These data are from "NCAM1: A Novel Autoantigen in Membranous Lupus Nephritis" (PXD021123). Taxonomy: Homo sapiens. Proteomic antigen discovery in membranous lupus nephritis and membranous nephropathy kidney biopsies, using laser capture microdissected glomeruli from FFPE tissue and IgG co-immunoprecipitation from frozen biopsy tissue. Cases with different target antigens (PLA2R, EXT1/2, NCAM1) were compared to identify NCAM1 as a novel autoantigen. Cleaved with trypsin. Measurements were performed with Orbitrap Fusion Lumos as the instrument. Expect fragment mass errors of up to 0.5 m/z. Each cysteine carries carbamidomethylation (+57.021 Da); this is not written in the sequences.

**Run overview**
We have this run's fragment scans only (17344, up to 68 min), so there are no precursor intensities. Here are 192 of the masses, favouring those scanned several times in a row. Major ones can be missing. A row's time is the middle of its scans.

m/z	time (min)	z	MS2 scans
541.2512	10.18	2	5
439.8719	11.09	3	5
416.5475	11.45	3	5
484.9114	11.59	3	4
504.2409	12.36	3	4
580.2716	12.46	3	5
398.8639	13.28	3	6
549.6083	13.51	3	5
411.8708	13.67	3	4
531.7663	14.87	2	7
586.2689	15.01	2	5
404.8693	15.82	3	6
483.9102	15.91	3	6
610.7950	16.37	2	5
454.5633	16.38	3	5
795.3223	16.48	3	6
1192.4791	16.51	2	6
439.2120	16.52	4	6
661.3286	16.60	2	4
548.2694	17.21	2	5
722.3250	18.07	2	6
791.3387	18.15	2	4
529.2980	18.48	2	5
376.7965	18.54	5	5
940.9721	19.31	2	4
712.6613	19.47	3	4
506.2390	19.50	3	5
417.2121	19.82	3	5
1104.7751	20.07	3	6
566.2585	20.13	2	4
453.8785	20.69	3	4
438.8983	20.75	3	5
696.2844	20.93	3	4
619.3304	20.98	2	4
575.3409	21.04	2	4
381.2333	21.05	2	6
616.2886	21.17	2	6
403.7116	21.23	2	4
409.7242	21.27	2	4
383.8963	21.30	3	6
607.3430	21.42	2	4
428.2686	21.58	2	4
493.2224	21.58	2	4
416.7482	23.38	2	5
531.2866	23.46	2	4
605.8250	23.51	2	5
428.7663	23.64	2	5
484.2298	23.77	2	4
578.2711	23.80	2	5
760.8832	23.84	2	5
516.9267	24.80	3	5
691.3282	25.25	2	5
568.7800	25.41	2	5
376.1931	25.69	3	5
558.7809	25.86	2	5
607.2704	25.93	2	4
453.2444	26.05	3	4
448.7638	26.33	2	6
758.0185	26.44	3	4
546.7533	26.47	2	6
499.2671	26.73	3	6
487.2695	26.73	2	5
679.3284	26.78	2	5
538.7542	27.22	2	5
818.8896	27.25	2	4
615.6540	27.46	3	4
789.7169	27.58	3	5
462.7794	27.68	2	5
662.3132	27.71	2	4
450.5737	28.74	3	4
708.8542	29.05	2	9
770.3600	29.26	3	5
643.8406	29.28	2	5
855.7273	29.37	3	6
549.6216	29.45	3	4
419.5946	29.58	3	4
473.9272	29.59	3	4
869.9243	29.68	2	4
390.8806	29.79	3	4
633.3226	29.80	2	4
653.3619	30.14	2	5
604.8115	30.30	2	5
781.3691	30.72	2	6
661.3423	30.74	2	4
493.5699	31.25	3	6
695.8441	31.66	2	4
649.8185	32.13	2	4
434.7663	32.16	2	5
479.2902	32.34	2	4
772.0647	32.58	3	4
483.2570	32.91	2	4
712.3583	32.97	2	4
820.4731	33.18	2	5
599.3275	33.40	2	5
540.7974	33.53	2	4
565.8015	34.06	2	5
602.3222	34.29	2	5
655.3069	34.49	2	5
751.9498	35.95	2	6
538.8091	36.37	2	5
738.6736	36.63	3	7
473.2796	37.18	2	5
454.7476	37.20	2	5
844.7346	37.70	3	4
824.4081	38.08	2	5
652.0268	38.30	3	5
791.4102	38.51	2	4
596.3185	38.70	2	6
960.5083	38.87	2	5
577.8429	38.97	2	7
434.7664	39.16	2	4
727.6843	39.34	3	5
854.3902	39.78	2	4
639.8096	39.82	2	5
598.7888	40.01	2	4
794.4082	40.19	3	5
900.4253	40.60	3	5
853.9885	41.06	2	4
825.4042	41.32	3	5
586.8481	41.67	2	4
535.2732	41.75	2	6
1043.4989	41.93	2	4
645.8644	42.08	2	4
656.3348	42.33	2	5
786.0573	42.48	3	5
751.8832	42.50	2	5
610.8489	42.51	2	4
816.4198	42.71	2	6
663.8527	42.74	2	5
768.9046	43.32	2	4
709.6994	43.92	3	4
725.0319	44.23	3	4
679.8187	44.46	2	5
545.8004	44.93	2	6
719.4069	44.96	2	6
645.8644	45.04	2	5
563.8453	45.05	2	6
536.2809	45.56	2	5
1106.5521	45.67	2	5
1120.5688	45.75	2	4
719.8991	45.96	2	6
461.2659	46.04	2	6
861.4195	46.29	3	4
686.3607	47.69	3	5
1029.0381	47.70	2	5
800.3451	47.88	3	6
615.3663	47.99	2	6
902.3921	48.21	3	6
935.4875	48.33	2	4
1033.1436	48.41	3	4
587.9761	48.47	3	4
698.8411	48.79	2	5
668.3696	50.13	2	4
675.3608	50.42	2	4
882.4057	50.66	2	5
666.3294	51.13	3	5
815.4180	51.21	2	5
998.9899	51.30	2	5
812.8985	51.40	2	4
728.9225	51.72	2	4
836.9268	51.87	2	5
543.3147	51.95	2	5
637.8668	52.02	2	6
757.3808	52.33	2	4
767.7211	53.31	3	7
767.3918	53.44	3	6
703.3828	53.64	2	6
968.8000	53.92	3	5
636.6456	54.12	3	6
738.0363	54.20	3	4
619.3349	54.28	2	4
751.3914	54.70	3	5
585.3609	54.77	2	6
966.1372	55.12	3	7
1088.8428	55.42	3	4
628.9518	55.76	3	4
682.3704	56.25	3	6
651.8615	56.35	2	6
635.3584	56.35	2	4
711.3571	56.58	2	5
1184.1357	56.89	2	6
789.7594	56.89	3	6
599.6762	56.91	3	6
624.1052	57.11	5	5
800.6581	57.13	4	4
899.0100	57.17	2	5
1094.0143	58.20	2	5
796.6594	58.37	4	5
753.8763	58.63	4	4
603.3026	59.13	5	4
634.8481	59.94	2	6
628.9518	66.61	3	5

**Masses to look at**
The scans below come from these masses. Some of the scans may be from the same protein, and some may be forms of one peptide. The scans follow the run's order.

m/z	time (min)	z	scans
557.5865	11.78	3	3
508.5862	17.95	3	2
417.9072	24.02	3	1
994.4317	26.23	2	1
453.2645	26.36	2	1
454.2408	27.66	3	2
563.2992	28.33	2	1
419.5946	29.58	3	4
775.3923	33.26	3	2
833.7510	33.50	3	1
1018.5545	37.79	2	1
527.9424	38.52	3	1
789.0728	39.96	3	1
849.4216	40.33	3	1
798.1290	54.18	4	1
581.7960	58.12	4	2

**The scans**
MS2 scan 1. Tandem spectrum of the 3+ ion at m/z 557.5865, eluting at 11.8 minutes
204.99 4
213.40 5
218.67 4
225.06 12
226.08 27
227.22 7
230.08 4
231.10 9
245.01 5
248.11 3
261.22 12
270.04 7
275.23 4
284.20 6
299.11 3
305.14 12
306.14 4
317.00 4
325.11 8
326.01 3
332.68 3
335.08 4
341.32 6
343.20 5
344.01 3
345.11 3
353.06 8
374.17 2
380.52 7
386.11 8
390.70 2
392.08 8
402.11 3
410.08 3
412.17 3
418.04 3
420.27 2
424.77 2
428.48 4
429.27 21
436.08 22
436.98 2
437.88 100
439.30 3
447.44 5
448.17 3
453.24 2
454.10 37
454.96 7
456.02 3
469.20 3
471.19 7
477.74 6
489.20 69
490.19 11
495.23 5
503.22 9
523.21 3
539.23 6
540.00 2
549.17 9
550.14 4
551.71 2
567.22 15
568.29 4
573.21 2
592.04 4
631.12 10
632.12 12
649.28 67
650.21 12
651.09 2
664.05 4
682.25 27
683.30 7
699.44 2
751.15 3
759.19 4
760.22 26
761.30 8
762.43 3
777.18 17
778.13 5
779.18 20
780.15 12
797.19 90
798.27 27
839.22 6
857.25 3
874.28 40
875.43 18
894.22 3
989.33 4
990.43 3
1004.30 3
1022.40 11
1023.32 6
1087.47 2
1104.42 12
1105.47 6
Explained peaks: {"248.11": "y2 +TK", "305.14": "y3 +G", "392.08": "y4 +S", "489.20": "y5 +P", "649.28": "y6 +C", "777.18": "y7 +Q", "874.28": "y8 +P", "437.88": "y8++", "989.33": "y9 +D", "495.23": "y9++", "1104.42": "y10 +D", "225.06": "b2 +HS", "353.06": "b3 +Q", "454.10": "b4 +T", "567.22": "b5 +I", "682.25": "b6 +D", "797.19": "b7 +D", "1022.40": "b9 +PQ", "230.08": "y2-H2O", "231.10": "y2-NH3", "374.17": "y4-H2O", "471.19": "y5-H2O", "760.22": "y7-NH3", "335.08": "b3-H2O", "436.08": "b4-H2O", "549.17": "b5-H2O", "325.11": "a3 or y6++", "503.22": "b9-NH3++ or b9-H2O++", "436.98": "b4-H2O isotope", "454.96": "b4 isotope", "490.19": "y5 isotope", "550.14": "b5-H2O isotope", "568.29": "b5 isotope", "650.21": "y6 isotope", "683.30": "b6 isotope", "761.30": "y7-NH3 isotope", "778.13": "y7 isotope", "798.27": "b7 isotope", "875.43": "y8 isotope", "990.43": "y9 isotope", "1023.32": "b9 isotope", "1105.47": "y10 isotope"}
Matches: {"HSQTIDDPQCPSGTK": "firm, 99%"}

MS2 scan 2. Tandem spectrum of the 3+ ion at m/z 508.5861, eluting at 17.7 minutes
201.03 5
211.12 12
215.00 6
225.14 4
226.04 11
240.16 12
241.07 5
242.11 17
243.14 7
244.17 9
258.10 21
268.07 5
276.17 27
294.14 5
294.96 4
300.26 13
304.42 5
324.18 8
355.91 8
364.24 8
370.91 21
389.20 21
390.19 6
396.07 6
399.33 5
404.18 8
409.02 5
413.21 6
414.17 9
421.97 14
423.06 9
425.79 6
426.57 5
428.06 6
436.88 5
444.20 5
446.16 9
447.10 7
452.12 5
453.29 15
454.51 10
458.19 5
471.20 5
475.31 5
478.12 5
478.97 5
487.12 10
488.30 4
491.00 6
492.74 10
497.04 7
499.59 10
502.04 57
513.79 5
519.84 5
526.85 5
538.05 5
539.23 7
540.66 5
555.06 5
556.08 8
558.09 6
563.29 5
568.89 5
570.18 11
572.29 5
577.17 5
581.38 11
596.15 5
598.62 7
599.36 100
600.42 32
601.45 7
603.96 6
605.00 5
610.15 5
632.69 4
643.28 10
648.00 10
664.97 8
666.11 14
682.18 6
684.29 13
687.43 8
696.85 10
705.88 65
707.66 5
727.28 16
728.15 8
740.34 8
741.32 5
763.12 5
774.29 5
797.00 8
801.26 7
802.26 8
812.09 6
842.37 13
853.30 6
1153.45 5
Explained peaks: {"421.97": "y3 +KM[Oxidation]K", "666.11": "y5 +DE", "797.00": "y6 +M", "1153.45": "y9 +KID", "577.17": "y9++", "705.88": "y11++ +EQ", "370.91": "b3 +LEQ", "727.28": "b6 +KID", "364.24": "b6++", "487.12": "b8++ +MD", "696.85": "y11-H2O++", "215.00": "a2", "276.17": "y4++ or y2-H2O", "728.15": "b6 isotope"}
Matches: {"LEQKIDMDEKM[Oxidation]K": "firm, 99%"}

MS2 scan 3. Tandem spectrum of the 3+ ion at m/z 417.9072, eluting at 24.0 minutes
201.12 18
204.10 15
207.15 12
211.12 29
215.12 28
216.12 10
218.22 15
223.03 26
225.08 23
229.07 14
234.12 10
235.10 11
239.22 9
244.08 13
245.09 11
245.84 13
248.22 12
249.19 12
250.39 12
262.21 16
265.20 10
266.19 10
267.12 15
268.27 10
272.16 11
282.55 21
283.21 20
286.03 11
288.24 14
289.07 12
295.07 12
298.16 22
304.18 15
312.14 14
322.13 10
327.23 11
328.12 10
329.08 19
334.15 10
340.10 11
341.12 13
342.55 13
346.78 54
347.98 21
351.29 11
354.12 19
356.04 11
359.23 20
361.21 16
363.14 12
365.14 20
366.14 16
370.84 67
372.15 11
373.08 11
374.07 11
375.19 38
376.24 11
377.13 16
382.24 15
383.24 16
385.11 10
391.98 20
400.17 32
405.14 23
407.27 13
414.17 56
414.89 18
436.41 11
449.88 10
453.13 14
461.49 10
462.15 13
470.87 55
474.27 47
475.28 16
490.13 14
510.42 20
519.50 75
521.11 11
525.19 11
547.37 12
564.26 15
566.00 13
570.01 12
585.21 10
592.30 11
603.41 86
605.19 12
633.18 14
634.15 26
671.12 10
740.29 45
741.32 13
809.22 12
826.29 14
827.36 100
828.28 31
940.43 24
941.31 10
Explained peaks: {"262.21": "y2 +SR", "375.19": "y3 +I", "474.27": "y4 +V", "603.41": "y5 +E", "740.29": "y6 +H", "370.84": "y6++", "827.36": "y7 +S", "414.17": "y7++", "940.43": "y8 +L", "470.87": "y8++", "519.50": "y9++ +P", "346.78": "y9+++", "570.01": "y10++ +T", "215.12": "b2 +LT", "312.14": "b3 +P", "244.08": "y2-H2O", "407.27": "b4-H2O", "376.24": "y3 isotope", "475.28": "y4 isotope", "741.32": "y6 isotope", "828.28": "y7 isotope", "941.31": "y8 isotope"}
Matches: {"LTPLSHEVISR": "firm, 99%"}

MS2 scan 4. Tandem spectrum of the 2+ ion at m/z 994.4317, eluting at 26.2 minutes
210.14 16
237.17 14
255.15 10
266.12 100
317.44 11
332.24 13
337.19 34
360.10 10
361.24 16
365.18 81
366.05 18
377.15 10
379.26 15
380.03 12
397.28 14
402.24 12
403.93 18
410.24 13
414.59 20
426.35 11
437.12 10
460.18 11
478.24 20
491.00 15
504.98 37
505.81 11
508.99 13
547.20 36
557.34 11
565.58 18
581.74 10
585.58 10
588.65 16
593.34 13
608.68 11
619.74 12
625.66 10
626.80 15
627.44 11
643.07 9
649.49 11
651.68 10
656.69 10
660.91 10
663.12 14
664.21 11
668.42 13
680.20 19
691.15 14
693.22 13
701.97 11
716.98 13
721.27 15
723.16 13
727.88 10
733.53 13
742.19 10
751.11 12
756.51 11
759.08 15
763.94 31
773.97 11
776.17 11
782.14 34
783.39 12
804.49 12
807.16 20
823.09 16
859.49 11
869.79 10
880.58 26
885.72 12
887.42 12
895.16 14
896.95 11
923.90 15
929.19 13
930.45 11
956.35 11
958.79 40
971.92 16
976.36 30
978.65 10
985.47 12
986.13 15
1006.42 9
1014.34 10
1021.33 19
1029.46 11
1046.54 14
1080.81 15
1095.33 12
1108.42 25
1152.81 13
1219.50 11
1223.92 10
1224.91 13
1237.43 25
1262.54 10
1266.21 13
Explained peaks: {"547.20": "y4", "1021.33": "y8", "1108.42": "y9 +S", "1237.43": "y10 +E", "958.79": "y17++", "266.12": "b3 +AGH", "365.18": "b4 +V", "478.24": "b5 +L", "680.20": "b7 +SD", "460.18": "b5-H2O", "1006.42": "b11-H2O", "337.19": "a4", "985.47": "parent-H2O++", "366.05": "b4 isotope"}
Matches: {"AGHVLSDAESGCQEGWER": "firm, 99%"}

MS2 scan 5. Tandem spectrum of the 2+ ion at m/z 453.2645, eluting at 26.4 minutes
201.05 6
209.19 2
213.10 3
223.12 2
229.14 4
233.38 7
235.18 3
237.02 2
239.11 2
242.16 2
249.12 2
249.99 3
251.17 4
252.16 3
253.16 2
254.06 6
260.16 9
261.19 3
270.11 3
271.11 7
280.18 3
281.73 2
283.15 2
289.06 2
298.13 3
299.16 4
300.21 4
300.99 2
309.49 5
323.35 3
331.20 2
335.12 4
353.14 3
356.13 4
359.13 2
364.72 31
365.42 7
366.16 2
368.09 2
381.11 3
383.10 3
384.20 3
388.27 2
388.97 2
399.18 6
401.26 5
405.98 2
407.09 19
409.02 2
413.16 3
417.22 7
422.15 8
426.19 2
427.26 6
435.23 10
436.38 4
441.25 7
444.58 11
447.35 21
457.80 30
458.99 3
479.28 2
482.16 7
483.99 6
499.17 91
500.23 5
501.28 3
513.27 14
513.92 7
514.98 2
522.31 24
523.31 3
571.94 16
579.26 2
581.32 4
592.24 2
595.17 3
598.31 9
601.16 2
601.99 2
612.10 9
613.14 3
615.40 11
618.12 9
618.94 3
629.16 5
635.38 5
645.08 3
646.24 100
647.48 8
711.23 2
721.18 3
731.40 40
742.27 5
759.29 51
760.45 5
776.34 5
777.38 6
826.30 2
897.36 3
Explained peaks: {"260.16": "y2 +LK", "407.09": "y3 +F", "522.31": "y4 +D", "635.38": "y5 +L", "271.11": "b2 +RN", "384.20": "b3 +L", "499.17": "b4 +D", "646.24": "b5 +F", "759.29": "b6 +L", "254.06": "b2-NH3", "366.16": "b3-H2O", "482.16": "b4-NH3", "742.27": "b6-NH3", "356.13": "a3", "500.23": "b4 isotope", "523.31": "y4 isotope", "760.45": "b6 isotope"}
Matches: {"RNLDFLK": "good, 95%"}

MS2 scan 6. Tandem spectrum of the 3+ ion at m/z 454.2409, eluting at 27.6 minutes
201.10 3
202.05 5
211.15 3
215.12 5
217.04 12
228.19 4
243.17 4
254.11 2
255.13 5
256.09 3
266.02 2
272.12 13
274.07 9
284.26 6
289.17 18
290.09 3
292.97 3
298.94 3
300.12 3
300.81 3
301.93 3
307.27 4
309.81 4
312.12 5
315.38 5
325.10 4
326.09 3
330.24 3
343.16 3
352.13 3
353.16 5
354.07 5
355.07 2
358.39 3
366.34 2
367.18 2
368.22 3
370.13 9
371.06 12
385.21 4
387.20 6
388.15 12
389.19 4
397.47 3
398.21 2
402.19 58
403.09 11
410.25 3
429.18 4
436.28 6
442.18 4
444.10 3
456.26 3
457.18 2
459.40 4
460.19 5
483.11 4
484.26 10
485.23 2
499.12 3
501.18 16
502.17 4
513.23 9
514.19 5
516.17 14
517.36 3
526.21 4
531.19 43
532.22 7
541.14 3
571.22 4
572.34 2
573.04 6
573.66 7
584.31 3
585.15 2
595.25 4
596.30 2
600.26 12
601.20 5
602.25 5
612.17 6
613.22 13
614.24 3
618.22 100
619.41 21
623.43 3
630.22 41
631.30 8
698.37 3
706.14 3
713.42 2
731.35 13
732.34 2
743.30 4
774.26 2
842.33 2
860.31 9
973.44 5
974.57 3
Explained peaks: {"274.07": "y2 +VR", "618.22": "y5 +EKS", "731.35": "y6 +L", "860.31": "y7 +E", "402.19": "b4", "501.18": "b5 +V", "630.22": "b6 +E", "743.30": "b7 +L", "343.16": "y3-H2O", "600.26": "y5-H2O", "483.11": "b5-H2O", "403.09": "b4 isotope", "502.17": "b5 isotope", "601.20": "y5-H2O isotope", "619.41": "y5 isotope", "631.30": "b6 isotope", "732.34": "y6 isotope"}
Matches: {"SQEGVELEKSVR": "good, 95%"}

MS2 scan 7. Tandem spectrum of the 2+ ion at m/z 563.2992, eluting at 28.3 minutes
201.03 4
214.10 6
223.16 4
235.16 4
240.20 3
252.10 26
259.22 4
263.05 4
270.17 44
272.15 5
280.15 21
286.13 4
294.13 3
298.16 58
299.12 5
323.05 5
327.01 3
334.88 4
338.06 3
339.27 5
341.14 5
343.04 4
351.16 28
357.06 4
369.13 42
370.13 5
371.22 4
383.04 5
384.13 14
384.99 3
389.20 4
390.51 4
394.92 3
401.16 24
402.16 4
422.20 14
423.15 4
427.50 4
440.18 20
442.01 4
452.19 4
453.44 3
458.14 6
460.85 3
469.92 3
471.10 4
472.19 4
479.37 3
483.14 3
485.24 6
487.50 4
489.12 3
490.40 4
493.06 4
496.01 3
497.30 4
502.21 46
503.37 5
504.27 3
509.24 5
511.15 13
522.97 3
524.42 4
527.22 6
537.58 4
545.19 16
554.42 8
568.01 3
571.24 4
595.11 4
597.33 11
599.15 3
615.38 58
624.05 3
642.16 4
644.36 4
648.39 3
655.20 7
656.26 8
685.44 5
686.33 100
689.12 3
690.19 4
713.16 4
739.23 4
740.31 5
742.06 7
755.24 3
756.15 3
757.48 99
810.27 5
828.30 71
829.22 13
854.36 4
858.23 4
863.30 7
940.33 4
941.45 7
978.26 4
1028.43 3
Explained peaks: {"440.18": "y3 +KHR", "511.15": "y4 +A", "252.10": "b2 +HN", "502.21": "b4 +SY", "615.38": "b5 +L", "686.33": "b6 +A", "294.13": "y2-H2O", "422.20": "y3-H2O", "235.16": "b2-NH3", "597.33": "b5-H2O", "503.37": "b4 isotope"}
Matches: {"HNSYLAKHR": "good, 90%"}

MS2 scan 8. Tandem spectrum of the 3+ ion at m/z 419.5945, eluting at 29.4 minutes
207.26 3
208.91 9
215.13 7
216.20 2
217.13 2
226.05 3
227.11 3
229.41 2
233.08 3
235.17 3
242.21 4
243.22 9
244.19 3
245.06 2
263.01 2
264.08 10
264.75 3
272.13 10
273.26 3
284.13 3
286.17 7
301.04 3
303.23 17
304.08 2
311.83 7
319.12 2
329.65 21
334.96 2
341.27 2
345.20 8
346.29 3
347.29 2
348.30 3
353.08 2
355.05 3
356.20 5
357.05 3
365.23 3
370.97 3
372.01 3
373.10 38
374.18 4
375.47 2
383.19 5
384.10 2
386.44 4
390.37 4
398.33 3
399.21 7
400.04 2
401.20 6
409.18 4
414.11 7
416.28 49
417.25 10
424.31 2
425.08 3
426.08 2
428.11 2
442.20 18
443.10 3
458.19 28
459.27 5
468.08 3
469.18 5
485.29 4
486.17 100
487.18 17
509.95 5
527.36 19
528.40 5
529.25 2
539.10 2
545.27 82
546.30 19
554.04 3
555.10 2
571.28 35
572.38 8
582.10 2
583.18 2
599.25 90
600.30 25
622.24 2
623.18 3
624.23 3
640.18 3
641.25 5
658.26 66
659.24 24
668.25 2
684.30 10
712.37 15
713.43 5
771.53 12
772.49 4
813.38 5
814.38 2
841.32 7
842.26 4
Explained peaks: {"416.28": "y4", "208.91": "y4++", "571.28": "y12++", "599.25": "b8", "712.37": "b9 +L", "243.22": "y2-NH3", "527.36": "y5-NH3", "458.19": "y9++ or a7", "486.17": "b7 or y10++", "417.25": "y4 isotope", "528.40": "y5-NH3 isotope", "600.30": "b8 isotope", "713.43": "b9 isotope"}
Matches: {"GGVAGGSILKGVLK isolated at M+1": "tentative, 45%", "LKNELLEIKR isolated at M+1": "speculative, 30%", "something else": "speculative, 25%"}
Another sequence also explains some of the peaks.

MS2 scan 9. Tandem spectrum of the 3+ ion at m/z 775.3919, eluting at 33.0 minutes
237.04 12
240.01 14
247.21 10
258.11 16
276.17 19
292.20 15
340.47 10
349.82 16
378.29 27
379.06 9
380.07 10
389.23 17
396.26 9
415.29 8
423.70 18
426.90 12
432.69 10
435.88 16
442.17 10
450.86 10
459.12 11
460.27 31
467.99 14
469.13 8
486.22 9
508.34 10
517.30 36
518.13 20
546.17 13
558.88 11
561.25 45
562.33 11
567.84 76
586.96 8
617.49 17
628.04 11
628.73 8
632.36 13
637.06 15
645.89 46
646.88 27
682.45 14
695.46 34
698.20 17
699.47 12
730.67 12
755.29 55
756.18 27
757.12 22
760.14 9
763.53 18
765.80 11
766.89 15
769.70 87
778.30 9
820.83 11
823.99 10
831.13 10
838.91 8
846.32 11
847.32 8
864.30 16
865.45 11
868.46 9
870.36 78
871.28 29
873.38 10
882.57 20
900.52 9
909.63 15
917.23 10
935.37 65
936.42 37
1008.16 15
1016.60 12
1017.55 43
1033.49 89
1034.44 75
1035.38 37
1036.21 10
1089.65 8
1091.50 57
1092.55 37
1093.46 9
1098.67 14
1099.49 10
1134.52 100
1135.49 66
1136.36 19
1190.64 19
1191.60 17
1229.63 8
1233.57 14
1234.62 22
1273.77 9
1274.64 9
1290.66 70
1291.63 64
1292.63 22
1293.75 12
Explained peaks: {"1033.49": "y9", "517.30": "y9++", "1290.66": "y12 +SLG", "645.89": "y12++", "695.46": "y13++ +V", "935.37": "b8", "561.25": "b10++ +VS", "1234.62": "b11 +L", "1089.65": "b20++", "258.11": "y2-NH3", "769.70": "parent-H2O+++", "936.42": "b8 isotope"}
Matches: {"NPVVHKEMVSLGDSNSHSMKK": "good, 85%", "something else": "speculative, 15%"}

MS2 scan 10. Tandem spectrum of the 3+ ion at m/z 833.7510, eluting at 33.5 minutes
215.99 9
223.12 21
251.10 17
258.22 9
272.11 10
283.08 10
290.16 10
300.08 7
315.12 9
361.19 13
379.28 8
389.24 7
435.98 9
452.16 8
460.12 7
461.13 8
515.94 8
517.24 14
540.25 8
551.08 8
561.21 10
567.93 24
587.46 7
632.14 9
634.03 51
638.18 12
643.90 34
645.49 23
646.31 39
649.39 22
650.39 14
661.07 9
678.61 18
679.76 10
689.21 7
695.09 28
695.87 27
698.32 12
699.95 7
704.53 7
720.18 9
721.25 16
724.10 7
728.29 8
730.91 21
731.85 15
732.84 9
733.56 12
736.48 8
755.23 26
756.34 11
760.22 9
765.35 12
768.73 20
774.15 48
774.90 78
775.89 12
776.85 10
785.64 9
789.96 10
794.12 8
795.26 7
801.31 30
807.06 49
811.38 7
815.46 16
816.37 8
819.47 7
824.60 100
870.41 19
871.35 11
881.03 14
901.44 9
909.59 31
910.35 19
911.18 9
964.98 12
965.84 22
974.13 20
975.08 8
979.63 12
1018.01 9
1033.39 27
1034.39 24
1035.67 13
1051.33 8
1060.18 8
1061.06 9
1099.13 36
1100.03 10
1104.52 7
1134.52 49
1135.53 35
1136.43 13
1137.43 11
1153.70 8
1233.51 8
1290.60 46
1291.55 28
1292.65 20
Explained peaks: {"587.46": "y5", "634.03": "y12++", "300.08": "b2 +[Acetyl]-RT", "824.60": "b7", "1233.51": "b11", "794.12": "y15-H2O++", "272.11": "a2"}
Matches: {"[Acetyl]-RTEAQVPALQPPEPGLEGAM[Oxidation]GHR": "tentative, 40%", "something else": "tentative, 60%"}

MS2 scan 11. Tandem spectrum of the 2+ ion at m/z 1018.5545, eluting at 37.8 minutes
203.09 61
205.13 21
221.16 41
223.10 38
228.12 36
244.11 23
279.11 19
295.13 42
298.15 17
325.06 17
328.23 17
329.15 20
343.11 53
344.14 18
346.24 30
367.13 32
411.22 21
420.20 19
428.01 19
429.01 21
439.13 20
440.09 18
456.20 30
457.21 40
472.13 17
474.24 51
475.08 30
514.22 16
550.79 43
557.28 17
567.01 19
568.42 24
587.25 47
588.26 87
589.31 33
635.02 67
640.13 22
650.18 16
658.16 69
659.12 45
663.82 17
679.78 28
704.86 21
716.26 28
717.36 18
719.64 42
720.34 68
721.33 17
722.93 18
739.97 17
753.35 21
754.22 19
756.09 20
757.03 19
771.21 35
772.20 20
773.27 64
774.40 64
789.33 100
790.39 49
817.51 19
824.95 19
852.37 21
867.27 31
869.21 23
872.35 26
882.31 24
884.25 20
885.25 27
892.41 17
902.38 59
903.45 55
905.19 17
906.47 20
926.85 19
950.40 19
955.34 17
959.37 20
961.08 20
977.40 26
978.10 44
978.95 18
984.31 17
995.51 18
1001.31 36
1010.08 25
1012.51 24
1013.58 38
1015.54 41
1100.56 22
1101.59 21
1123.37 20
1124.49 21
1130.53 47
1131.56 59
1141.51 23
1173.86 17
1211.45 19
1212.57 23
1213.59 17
Explained peaks: nothing assigned
Matches: none found

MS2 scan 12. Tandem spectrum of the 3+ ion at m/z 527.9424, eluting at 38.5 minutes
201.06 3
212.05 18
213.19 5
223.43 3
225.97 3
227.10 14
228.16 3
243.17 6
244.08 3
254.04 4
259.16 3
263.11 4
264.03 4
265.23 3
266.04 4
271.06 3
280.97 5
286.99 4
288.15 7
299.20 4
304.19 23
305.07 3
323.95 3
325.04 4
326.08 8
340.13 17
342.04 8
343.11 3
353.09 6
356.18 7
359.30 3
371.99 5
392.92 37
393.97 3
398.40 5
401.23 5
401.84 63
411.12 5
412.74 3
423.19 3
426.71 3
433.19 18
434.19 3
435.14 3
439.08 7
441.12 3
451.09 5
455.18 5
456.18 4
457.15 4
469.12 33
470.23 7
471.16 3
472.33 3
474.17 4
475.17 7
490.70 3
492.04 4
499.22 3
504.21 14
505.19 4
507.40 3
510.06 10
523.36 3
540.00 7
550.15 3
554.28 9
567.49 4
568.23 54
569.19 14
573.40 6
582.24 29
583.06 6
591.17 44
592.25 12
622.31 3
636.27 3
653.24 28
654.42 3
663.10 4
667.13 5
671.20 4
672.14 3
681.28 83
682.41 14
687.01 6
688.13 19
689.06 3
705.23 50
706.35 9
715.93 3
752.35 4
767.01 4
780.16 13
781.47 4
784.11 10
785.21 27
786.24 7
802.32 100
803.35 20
Explained peaks: {"304.19": "y2 +ER", "433.19": "y3 +E", "504.21": "y4 +A", "591.17": "y5 +S", "705.23": "y6 +N", "802.32": "y7 +P", "401.84": "y7++", "326.08": "b3 +VPQ[Deamidated]", "568.23": "b5 +LE", "681.28": "b6 +I", "688.13": "y6-NH3", "434.19": "y3 isotope", "505.19": "y4 isotope", "569.19": "b5 isotope", "592.25": "y5 isotope", "682.41": "b6 isotope", "689.06": "y6-NH3 isotope", "706.35": "y6 isotope", "803.35": "y7 isotope"}
Matches: {"VPQ[Deamidated]LEIVPNSAEER": "good, 95%"}

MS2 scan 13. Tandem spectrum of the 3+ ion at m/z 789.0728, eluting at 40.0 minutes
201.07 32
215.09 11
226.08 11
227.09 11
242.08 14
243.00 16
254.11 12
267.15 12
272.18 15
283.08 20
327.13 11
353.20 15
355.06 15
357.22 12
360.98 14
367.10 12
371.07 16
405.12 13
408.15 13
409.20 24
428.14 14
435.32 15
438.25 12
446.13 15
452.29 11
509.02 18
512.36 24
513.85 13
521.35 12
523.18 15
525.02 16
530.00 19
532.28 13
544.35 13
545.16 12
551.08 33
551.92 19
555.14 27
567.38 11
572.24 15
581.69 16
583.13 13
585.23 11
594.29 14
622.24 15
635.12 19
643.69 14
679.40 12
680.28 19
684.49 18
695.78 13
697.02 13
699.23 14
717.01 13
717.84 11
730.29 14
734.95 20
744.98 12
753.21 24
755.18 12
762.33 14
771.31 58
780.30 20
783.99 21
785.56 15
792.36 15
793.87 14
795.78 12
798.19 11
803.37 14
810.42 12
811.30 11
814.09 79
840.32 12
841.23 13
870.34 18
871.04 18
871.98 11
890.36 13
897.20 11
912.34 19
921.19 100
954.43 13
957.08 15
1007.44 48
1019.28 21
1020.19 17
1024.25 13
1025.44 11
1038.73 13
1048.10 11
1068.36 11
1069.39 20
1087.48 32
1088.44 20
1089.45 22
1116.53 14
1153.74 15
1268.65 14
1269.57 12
Explained peaks: {"572.24": "y5", "1153.74": "y10", "1268.65": "y11 +D", "635.12": "y11++", "684.49": "y12++ +V", "734.95": "y13++ +T", "785.56": "y14++ +T", "814.09": "y15++ +G", "921.19": "y17++ +TL", "1019.28": "y19++ +PV", "201.07": "b2 +AE", "954.43": "b19++", "254.11": "b3-H2O or y2-H2O", "272.18": "y2 or b3", "1087.48": "b22-H2O++ or b22-NH3++", "1269.57": "y11 isotope"}
Matches: {"AEAGPVTLGTTVDTTHLENVSPR": "firm, 99%"}

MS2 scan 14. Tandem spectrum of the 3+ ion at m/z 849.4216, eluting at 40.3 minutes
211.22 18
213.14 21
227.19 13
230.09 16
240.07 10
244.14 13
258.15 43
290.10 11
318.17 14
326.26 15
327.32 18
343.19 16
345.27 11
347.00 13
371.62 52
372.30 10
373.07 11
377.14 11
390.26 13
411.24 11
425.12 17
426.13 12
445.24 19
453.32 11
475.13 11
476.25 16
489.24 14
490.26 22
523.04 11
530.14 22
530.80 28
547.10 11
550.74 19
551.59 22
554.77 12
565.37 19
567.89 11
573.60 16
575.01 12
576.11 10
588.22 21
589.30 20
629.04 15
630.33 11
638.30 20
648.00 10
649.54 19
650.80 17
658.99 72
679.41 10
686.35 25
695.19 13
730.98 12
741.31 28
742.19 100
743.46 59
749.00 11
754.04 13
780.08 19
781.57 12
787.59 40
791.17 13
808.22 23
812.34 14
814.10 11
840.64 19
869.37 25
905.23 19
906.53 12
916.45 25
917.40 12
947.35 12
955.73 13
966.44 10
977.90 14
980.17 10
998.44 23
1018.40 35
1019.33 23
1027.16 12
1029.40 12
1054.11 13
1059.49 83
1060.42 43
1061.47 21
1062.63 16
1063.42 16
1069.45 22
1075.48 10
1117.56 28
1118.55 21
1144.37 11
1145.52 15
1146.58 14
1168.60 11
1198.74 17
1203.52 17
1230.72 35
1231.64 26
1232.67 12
Explained peaks: {"290.10": "y2 +DR", "347.00": "y3 +G", "475.13": "y4 +Q", "742.19": "y7 +P[Oxidation]GP", "371.62": "y7++", "1059.49": "y10 +P[Oxidation]GF", "1203.52": "y12 +GS", "658.99": "y13++ +P[Oxidation]", "213.14": "b2 +IV", "1117.56": "b12", "1230.72": "b13 +L", "1060.42": "y10 isotope", "1118.55": "b12 isotope", "1231.64": "b13 isotope"}
Matches: {"IVPLP[Oxidation]GPP[Oxidation]GAEGLP[Oxidation]GSP[Oxidation]GFP[Oxidation]GPQGDR": "tentative, 50%", "IVP[Oxidation]LPGPP[Oxidation]GAEGLP[Oxidation]GSP[Oxidation]GFP[Oxidation]GPQGDR": "speculative, 10%", "IVPLP[Oxidation]GPP[Oxidation]GAEGLP[Oxidation]GSP[Oxidation]GFPGP[Oxidation]QGDR": "speculative, 5%", "something else": "speculative, 35%"}
These differ only in where the modification sits.

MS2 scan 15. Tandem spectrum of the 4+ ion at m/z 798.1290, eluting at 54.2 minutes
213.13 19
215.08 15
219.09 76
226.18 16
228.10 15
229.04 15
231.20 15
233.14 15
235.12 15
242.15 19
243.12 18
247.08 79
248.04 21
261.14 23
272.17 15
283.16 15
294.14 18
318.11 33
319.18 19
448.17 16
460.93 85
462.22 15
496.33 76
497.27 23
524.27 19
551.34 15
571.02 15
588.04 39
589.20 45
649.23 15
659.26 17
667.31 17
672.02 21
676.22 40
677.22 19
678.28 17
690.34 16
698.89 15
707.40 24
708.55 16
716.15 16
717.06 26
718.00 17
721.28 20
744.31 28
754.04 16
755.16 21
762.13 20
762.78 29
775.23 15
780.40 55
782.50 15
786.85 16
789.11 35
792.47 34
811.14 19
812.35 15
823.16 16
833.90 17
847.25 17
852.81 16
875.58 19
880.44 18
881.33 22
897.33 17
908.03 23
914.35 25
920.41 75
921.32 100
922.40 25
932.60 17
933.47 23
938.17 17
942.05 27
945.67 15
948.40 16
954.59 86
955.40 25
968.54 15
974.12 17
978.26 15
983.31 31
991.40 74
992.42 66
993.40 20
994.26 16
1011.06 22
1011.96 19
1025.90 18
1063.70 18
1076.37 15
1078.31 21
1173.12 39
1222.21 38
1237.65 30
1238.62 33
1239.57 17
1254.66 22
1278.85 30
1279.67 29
Explained peaks: {"721.28": "y5", "792.47": "y6 +A", "921.32": "y7 +E", "261.14": "b2 +ME", "318.11": "b3 +G", "789.11": "b7", "233.14": "a2", "920.41": "b16++ or b8", "1063.70": "y9 or b18++", "922.40": "y7 isotope"}
Matches: {"MEGDLNEMEIQLNHANRMAAEALRNYR": "good, 90%"}

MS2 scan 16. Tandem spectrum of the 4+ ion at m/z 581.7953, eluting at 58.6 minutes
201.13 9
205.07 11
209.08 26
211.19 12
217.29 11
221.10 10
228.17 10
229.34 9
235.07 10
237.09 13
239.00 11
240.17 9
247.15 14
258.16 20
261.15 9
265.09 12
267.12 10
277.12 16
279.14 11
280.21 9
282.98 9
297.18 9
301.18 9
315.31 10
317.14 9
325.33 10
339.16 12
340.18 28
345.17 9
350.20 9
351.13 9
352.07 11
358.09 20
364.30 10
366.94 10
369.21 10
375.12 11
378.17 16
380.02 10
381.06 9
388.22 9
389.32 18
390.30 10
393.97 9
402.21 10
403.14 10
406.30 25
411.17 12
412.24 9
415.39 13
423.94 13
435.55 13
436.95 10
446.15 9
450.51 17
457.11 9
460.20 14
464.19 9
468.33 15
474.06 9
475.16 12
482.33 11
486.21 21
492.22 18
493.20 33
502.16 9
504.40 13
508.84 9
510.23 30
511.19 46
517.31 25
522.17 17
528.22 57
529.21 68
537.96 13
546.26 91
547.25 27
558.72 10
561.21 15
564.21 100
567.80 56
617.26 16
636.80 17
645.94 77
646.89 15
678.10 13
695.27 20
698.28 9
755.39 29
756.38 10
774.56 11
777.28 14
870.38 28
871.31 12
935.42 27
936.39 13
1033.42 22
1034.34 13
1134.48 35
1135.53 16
Same neutral mass as scan 9, in a different charge state, but 26 min later. Shared peaks include that scan's b8, b10++, y9 and y12++.
Explained peaks: {"406.30": "y3 +MKK", "493.20": "y4 +S", "1033.42": "y9", "645.94": "y12++ +SLG", "935.42": "b8", "468.33": "b8++", "561.21": "b10++ +VS", "258.16": "y2-NH3", "388.22": "y3-H2O", "529.21": "b5-H2O", "936.39": "b8 isotope", "1034.34": "y9 isotope"}
Matches: {"NPVVHKEMVSLGDSNSHSMKK": "good, 95%"}

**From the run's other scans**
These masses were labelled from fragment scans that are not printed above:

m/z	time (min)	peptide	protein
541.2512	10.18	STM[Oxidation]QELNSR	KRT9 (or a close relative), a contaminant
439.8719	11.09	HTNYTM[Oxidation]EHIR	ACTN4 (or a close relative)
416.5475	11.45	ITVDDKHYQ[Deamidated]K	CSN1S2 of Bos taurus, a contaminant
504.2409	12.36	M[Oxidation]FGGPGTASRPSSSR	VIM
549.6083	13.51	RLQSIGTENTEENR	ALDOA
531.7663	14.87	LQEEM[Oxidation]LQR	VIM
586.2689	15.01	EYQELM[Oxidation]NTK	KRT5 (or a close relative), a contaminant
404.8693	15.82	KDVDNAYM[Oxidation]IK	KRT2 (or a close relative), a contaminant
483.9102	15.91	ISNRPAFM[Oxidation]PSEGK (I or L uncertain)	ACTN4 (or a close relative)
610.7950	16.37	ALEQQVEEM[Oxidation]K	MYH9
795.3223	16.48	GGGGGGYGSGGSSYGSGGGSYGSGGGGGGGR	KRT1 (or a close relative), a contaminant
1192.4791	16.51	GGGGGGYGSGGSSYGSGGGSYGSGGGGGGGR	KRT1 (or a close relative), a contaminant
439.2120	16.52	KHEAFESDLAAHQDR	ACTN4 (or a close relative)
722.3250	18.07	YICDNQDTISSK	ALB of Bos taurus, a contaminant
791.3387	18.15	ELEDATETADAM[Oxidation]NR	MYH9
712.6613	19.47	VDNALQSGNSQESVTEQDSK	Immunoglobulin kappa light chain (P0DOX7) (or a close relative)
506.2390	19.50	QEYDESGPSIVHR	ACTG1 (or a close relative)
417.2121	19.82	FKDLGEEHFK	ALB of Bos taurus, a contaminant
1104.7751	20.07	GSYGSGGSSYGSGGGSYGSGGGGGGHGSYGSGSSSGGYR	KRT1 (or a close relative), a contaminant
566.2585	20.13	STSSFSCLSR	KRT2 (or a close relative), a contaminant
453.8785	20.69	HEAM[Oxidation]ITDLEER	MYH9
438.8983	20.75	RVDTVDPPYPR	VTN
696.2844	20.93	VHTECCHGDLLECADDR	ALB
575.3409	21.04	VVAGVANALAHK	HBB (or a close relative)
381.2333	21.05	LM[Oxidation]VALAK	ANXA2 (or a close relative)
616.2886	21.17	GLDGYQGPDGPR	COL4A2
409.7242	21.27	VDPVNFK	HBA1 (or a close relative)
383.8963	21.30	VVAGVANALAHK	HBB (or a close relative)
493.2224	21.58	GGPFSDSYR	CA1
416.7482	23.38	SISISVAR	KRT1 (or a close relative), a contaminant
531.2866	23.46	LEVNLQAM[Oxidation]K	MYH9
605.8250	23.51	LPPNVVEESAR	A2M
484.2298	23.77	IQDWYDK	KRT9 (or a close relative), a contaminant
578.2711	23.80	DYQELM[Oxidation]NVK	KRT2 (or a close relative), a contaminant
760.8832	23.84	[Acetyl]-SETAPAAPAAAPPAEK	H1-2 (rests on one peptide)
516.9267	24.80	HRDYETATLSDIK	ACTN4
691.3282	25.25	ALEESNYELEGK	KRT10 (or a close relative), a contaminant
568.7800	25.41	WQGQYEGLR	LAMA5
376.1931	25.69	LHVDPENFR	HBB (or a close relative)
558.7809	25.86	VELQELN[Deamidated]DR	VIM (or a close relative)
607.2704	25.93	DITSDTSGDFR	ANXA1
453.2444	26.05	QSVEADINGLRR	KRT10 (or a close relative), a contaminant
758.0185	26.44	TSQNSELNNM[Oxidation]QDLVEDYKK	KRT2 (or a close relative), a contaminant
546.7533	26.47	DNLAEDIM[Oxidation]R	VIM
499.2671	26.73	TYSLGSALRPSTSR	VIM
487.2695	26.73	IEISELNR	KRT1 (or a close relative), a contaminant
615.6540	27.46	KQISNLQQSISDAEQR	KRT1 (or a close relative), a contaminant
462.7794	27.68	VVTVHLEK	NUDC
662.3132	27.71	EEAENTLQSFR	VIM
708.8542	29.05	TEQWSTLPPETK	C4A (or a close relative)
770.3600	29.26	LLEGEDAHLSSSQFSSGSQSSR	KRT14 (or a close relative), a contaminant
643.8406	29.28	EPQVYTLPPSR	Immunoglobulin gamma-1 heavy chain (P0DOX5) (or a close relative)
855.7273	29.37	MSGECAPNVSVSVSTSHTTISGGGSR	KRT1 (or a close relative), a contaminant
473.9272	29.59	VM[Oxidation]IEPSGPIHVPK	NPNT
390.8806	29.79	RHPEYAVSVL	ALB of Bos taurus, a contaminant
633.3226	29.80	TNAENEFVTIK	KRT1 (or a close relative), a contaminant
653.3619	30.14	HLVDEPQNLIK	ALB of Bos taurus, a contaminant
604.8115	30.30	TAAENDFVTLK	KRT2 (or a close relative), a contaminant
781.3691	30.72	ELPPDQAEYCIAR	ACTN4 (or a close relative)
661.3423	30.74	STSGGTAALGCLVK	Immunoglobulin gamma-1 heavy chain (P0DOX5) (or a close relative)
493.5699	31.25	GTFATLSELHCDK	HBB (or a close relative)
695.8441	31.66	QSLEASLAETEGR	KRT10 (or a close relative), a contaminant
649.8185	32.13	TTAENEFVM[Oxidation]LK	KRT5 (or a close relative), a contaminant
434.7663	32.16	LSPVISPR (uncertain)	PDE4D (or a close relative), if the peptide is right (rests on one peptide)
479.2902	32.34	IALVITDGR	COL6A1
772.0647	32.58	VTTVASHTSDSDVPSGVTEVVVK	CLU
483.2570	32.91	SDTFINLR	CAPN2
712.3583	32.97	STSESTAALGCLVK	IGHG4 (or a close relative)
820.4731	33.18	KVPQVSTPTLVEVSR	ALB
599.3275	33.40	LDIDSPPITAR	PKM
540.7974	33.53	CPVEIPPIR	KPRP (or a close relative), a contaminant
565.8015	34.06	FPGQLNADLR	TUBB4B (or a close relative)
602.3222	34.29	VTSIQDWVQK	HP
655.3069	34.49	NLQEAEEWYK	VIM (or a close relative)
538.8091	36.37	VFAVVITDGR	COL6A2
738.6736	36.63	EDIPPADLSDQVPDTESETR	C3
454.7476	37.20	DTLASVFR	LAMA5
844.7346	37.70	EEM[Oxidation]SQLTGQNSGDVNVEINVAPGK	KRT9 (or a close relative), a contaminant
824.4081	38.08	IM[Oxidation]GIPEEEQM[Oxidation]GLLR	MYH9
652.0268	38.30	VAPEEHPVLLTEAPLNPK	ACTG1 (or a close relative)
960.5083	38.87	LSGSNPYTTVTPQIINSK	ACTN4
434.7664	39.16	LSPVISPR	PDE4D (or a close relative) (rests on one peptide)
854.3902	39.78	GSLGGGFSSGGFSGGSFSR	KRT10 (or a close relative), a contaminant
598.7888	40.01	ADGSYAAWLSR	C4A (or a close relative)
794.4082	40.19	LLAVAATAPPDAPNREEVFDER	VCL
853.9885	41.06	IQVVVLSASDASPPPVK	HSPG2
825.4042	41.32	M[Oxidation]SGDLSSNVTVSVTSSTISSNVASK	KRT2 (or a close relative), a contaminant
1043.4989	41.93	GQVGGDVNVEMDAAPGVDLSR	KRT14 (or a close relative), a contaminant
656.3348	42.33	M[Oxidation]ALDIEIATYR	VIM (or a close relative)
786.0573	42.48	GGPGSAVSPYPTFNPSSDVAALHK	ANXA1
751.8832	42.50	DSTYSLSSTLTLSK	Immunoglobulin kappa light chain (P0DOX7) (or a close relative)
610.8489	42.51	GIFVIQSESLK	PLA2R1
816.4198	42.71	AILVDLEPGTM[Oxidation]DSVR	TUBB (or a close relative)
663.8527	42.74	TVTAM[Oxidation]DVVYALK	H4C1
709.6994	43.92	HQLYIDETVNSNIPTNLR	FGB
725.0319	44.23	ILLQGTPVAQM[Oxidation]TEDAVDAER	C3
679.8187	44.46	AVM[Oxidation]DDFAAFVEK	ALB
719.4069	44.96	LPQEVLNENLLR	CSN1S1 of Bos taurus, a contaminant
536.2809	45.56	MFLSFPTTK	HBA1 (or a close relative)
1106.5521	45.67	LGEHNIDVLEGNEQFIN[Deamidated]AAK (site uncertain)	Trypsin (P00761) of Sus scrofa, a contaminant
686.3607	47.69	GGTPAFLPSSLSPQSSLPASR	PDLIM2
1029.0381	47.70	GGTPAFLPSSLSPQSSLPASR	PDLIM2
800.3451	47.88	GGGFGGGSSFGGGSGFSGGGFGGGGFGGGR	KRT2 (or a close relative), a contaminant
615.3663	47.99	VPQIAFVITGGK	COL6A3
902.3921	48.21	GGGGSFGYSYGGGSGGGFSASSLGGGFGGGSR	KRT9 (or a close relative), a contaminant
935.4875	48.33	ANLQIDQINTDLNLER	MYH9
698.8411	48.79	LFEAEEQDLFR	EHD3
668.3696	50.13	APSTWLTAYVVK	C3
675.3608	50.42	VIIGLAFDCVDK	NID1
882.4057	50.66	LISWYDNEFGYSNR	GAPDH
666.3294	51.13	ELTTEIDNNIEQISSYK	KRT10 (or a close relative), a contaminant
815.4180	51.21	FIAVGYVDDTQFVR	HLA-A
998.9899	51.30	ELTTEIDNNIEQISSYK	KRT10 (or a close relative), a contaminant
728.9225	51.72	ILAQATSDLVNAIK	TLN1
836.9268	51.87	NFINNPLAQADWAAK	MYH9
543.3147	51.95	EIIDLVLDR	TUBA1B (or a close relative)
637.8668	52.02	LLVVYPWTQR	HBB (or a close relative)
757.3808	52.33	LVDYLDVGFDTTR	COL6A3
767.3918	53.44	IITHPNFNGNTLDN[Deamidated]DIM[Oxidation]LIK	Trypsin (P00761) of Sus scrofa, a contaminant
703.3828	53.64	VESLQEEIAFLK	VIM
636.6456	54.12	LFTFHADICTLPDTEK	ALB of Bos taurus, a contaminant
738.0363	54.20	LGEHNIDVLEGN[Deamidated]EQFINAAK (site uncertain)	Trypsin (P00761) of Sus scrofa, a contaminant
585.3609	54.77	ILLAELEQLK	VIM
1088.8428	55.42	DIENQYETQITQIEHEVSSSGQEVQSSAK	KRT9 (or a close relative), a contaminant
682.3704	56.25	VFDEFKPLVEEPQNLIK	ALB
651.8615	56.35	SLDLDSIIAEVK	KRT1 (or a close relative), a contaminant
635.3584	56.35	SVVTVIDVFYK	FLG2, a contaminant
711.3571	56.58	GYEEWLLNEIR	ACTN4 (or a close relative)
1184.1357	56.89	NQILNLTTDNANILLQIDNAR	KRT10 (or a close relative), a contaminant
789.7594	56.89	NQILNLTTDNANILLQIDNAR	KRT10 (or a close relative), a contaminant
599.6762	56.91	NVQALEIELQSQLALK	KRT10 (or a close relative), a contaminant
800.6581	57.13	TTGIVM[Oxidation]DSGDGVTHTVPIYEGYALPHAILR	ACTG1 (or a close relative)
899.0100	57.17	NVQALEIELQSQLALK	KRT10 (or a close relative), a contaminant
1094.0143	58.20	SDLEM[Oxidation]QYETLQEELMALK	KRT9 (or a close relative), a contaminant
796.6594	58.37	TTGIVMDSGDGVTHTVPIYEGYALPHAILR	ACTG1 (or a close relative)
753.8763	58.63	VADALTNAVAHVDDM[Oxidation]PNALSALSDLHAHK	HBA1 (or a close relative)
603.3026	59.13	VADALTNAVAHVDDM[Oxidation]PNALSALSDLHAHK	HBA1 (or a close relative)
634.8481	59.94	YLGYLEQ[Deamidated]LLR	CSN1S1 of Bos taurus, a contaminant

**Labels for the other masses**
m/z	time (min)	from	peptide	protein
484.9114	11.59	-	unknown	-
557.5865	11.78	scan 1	HSQTIDDPQCPSGTK	COL4A1
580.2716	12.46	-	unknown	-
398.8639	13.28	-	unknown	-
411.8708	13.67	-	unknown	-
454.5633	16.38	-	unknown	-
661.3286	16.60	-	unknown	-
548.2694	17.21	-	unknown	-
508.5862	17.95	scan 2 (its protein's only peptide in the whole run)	LEQKIDMDEKM[Oxidation]K	TIAM1 (rests on one peptide)
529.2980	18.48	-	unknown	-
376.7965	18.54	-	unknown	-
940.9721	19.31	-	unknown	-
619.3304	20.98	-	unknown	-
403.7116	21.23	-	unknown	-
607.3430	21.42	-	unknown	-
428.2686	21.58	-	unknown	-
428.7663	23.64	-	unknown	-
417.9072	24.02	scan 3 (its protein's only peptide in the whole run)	LTPLSHEVISR	EIF2S3B (or a close relative) (rests on one peptide)
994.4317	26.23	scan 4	AGHVLSDAESGCQEGWER	PLA2R1
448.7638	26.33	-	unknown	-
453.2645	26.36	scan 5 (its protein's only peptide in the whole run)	RNLDFLK	PLXDC2 (rests on one peptide)
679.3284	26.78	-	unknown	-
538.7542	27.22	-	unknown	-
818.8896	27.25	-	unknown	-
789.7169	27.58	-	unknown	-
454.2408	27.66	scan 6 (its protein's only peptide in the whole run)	SQEGVELEKSVR	SHFL (rests on one peptide)
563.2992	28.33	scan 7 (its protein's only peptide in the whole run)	HNSYLAKHR	ZNF665 (rests on one peptide)
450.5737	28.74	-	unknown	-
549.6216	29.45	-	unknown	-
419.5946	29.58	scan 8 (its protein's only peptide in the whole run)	GGVAGGSILKGVLK isolated at M+1 (only a guess)	EIF2S3B (or a close relative), if the peptide is right (rests on one peptide)
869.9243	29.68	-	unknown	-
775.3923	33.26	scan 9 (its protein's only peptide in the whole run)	NPVVHKEMVSLGDSNSHSMKK	TEX13C (rests on one peptide)
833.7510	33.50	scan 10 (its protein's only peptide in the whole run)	[Acetyl]-RTEAQVPALQPPEPGLEGAM[Oxidation]GHR (only a guess)	PVRIG, if the peptide is right (rests on one peptide)
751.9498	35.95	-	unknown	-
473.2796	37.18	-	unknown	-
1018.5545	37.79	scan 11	unknown	-
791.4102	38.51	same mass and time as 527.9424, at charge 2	VPQ[Deamidated]LEIVPNSAEER	CSN1S1 of Bos taurus, a contaminant
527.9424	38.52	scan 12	VPQ[Deamidated]LEIVPNSAEER	CSN1S1 of Bos taurus, a contaminant
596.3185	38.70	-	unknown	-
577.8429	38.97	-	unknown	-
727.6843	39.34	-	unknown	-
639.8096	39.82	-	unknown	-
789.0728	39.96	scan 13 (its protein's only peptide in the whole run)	AEAGPVTLGTTVDTTHLENVSPR	AFAP1L2 (rests on one peptide)
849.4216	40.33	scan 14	IVPLP[Oxidation]GPP[Oxidation]GAEGLP[Oxidation]GSP[Oxidation]GFP[Oxidation]GPQGDR (only a guess)	COL4A1, if the peptide is right
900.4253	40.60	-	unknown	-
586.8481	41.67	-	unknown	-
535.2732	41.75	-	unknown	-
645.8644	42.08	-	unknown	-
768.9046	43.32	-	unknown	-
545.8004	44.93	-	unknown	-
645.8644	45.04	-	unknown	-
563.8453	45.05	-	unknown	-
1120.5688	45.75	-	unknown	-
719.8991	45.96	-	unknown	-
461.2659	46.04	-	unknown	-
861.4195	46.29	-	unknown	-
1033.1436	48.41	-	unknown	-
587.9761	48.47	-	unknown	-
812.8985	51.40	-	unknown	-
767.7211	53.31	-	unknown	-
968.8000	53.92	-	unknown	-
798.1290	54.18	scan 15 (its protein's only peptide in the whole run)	MEGDLNEMEIQLNHANRMAAEALRNYR	MYH2 (or a close relative) (rests on one peptide)
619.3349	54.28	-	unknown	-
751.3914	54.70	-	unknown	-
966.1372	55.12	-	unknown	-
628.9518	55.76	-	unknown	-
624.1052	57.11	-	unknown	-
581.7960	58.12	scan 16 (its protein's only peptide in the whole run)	NPVVHKEMVSLGDSNSHSMKK	TEX13C (rests on one peptide)
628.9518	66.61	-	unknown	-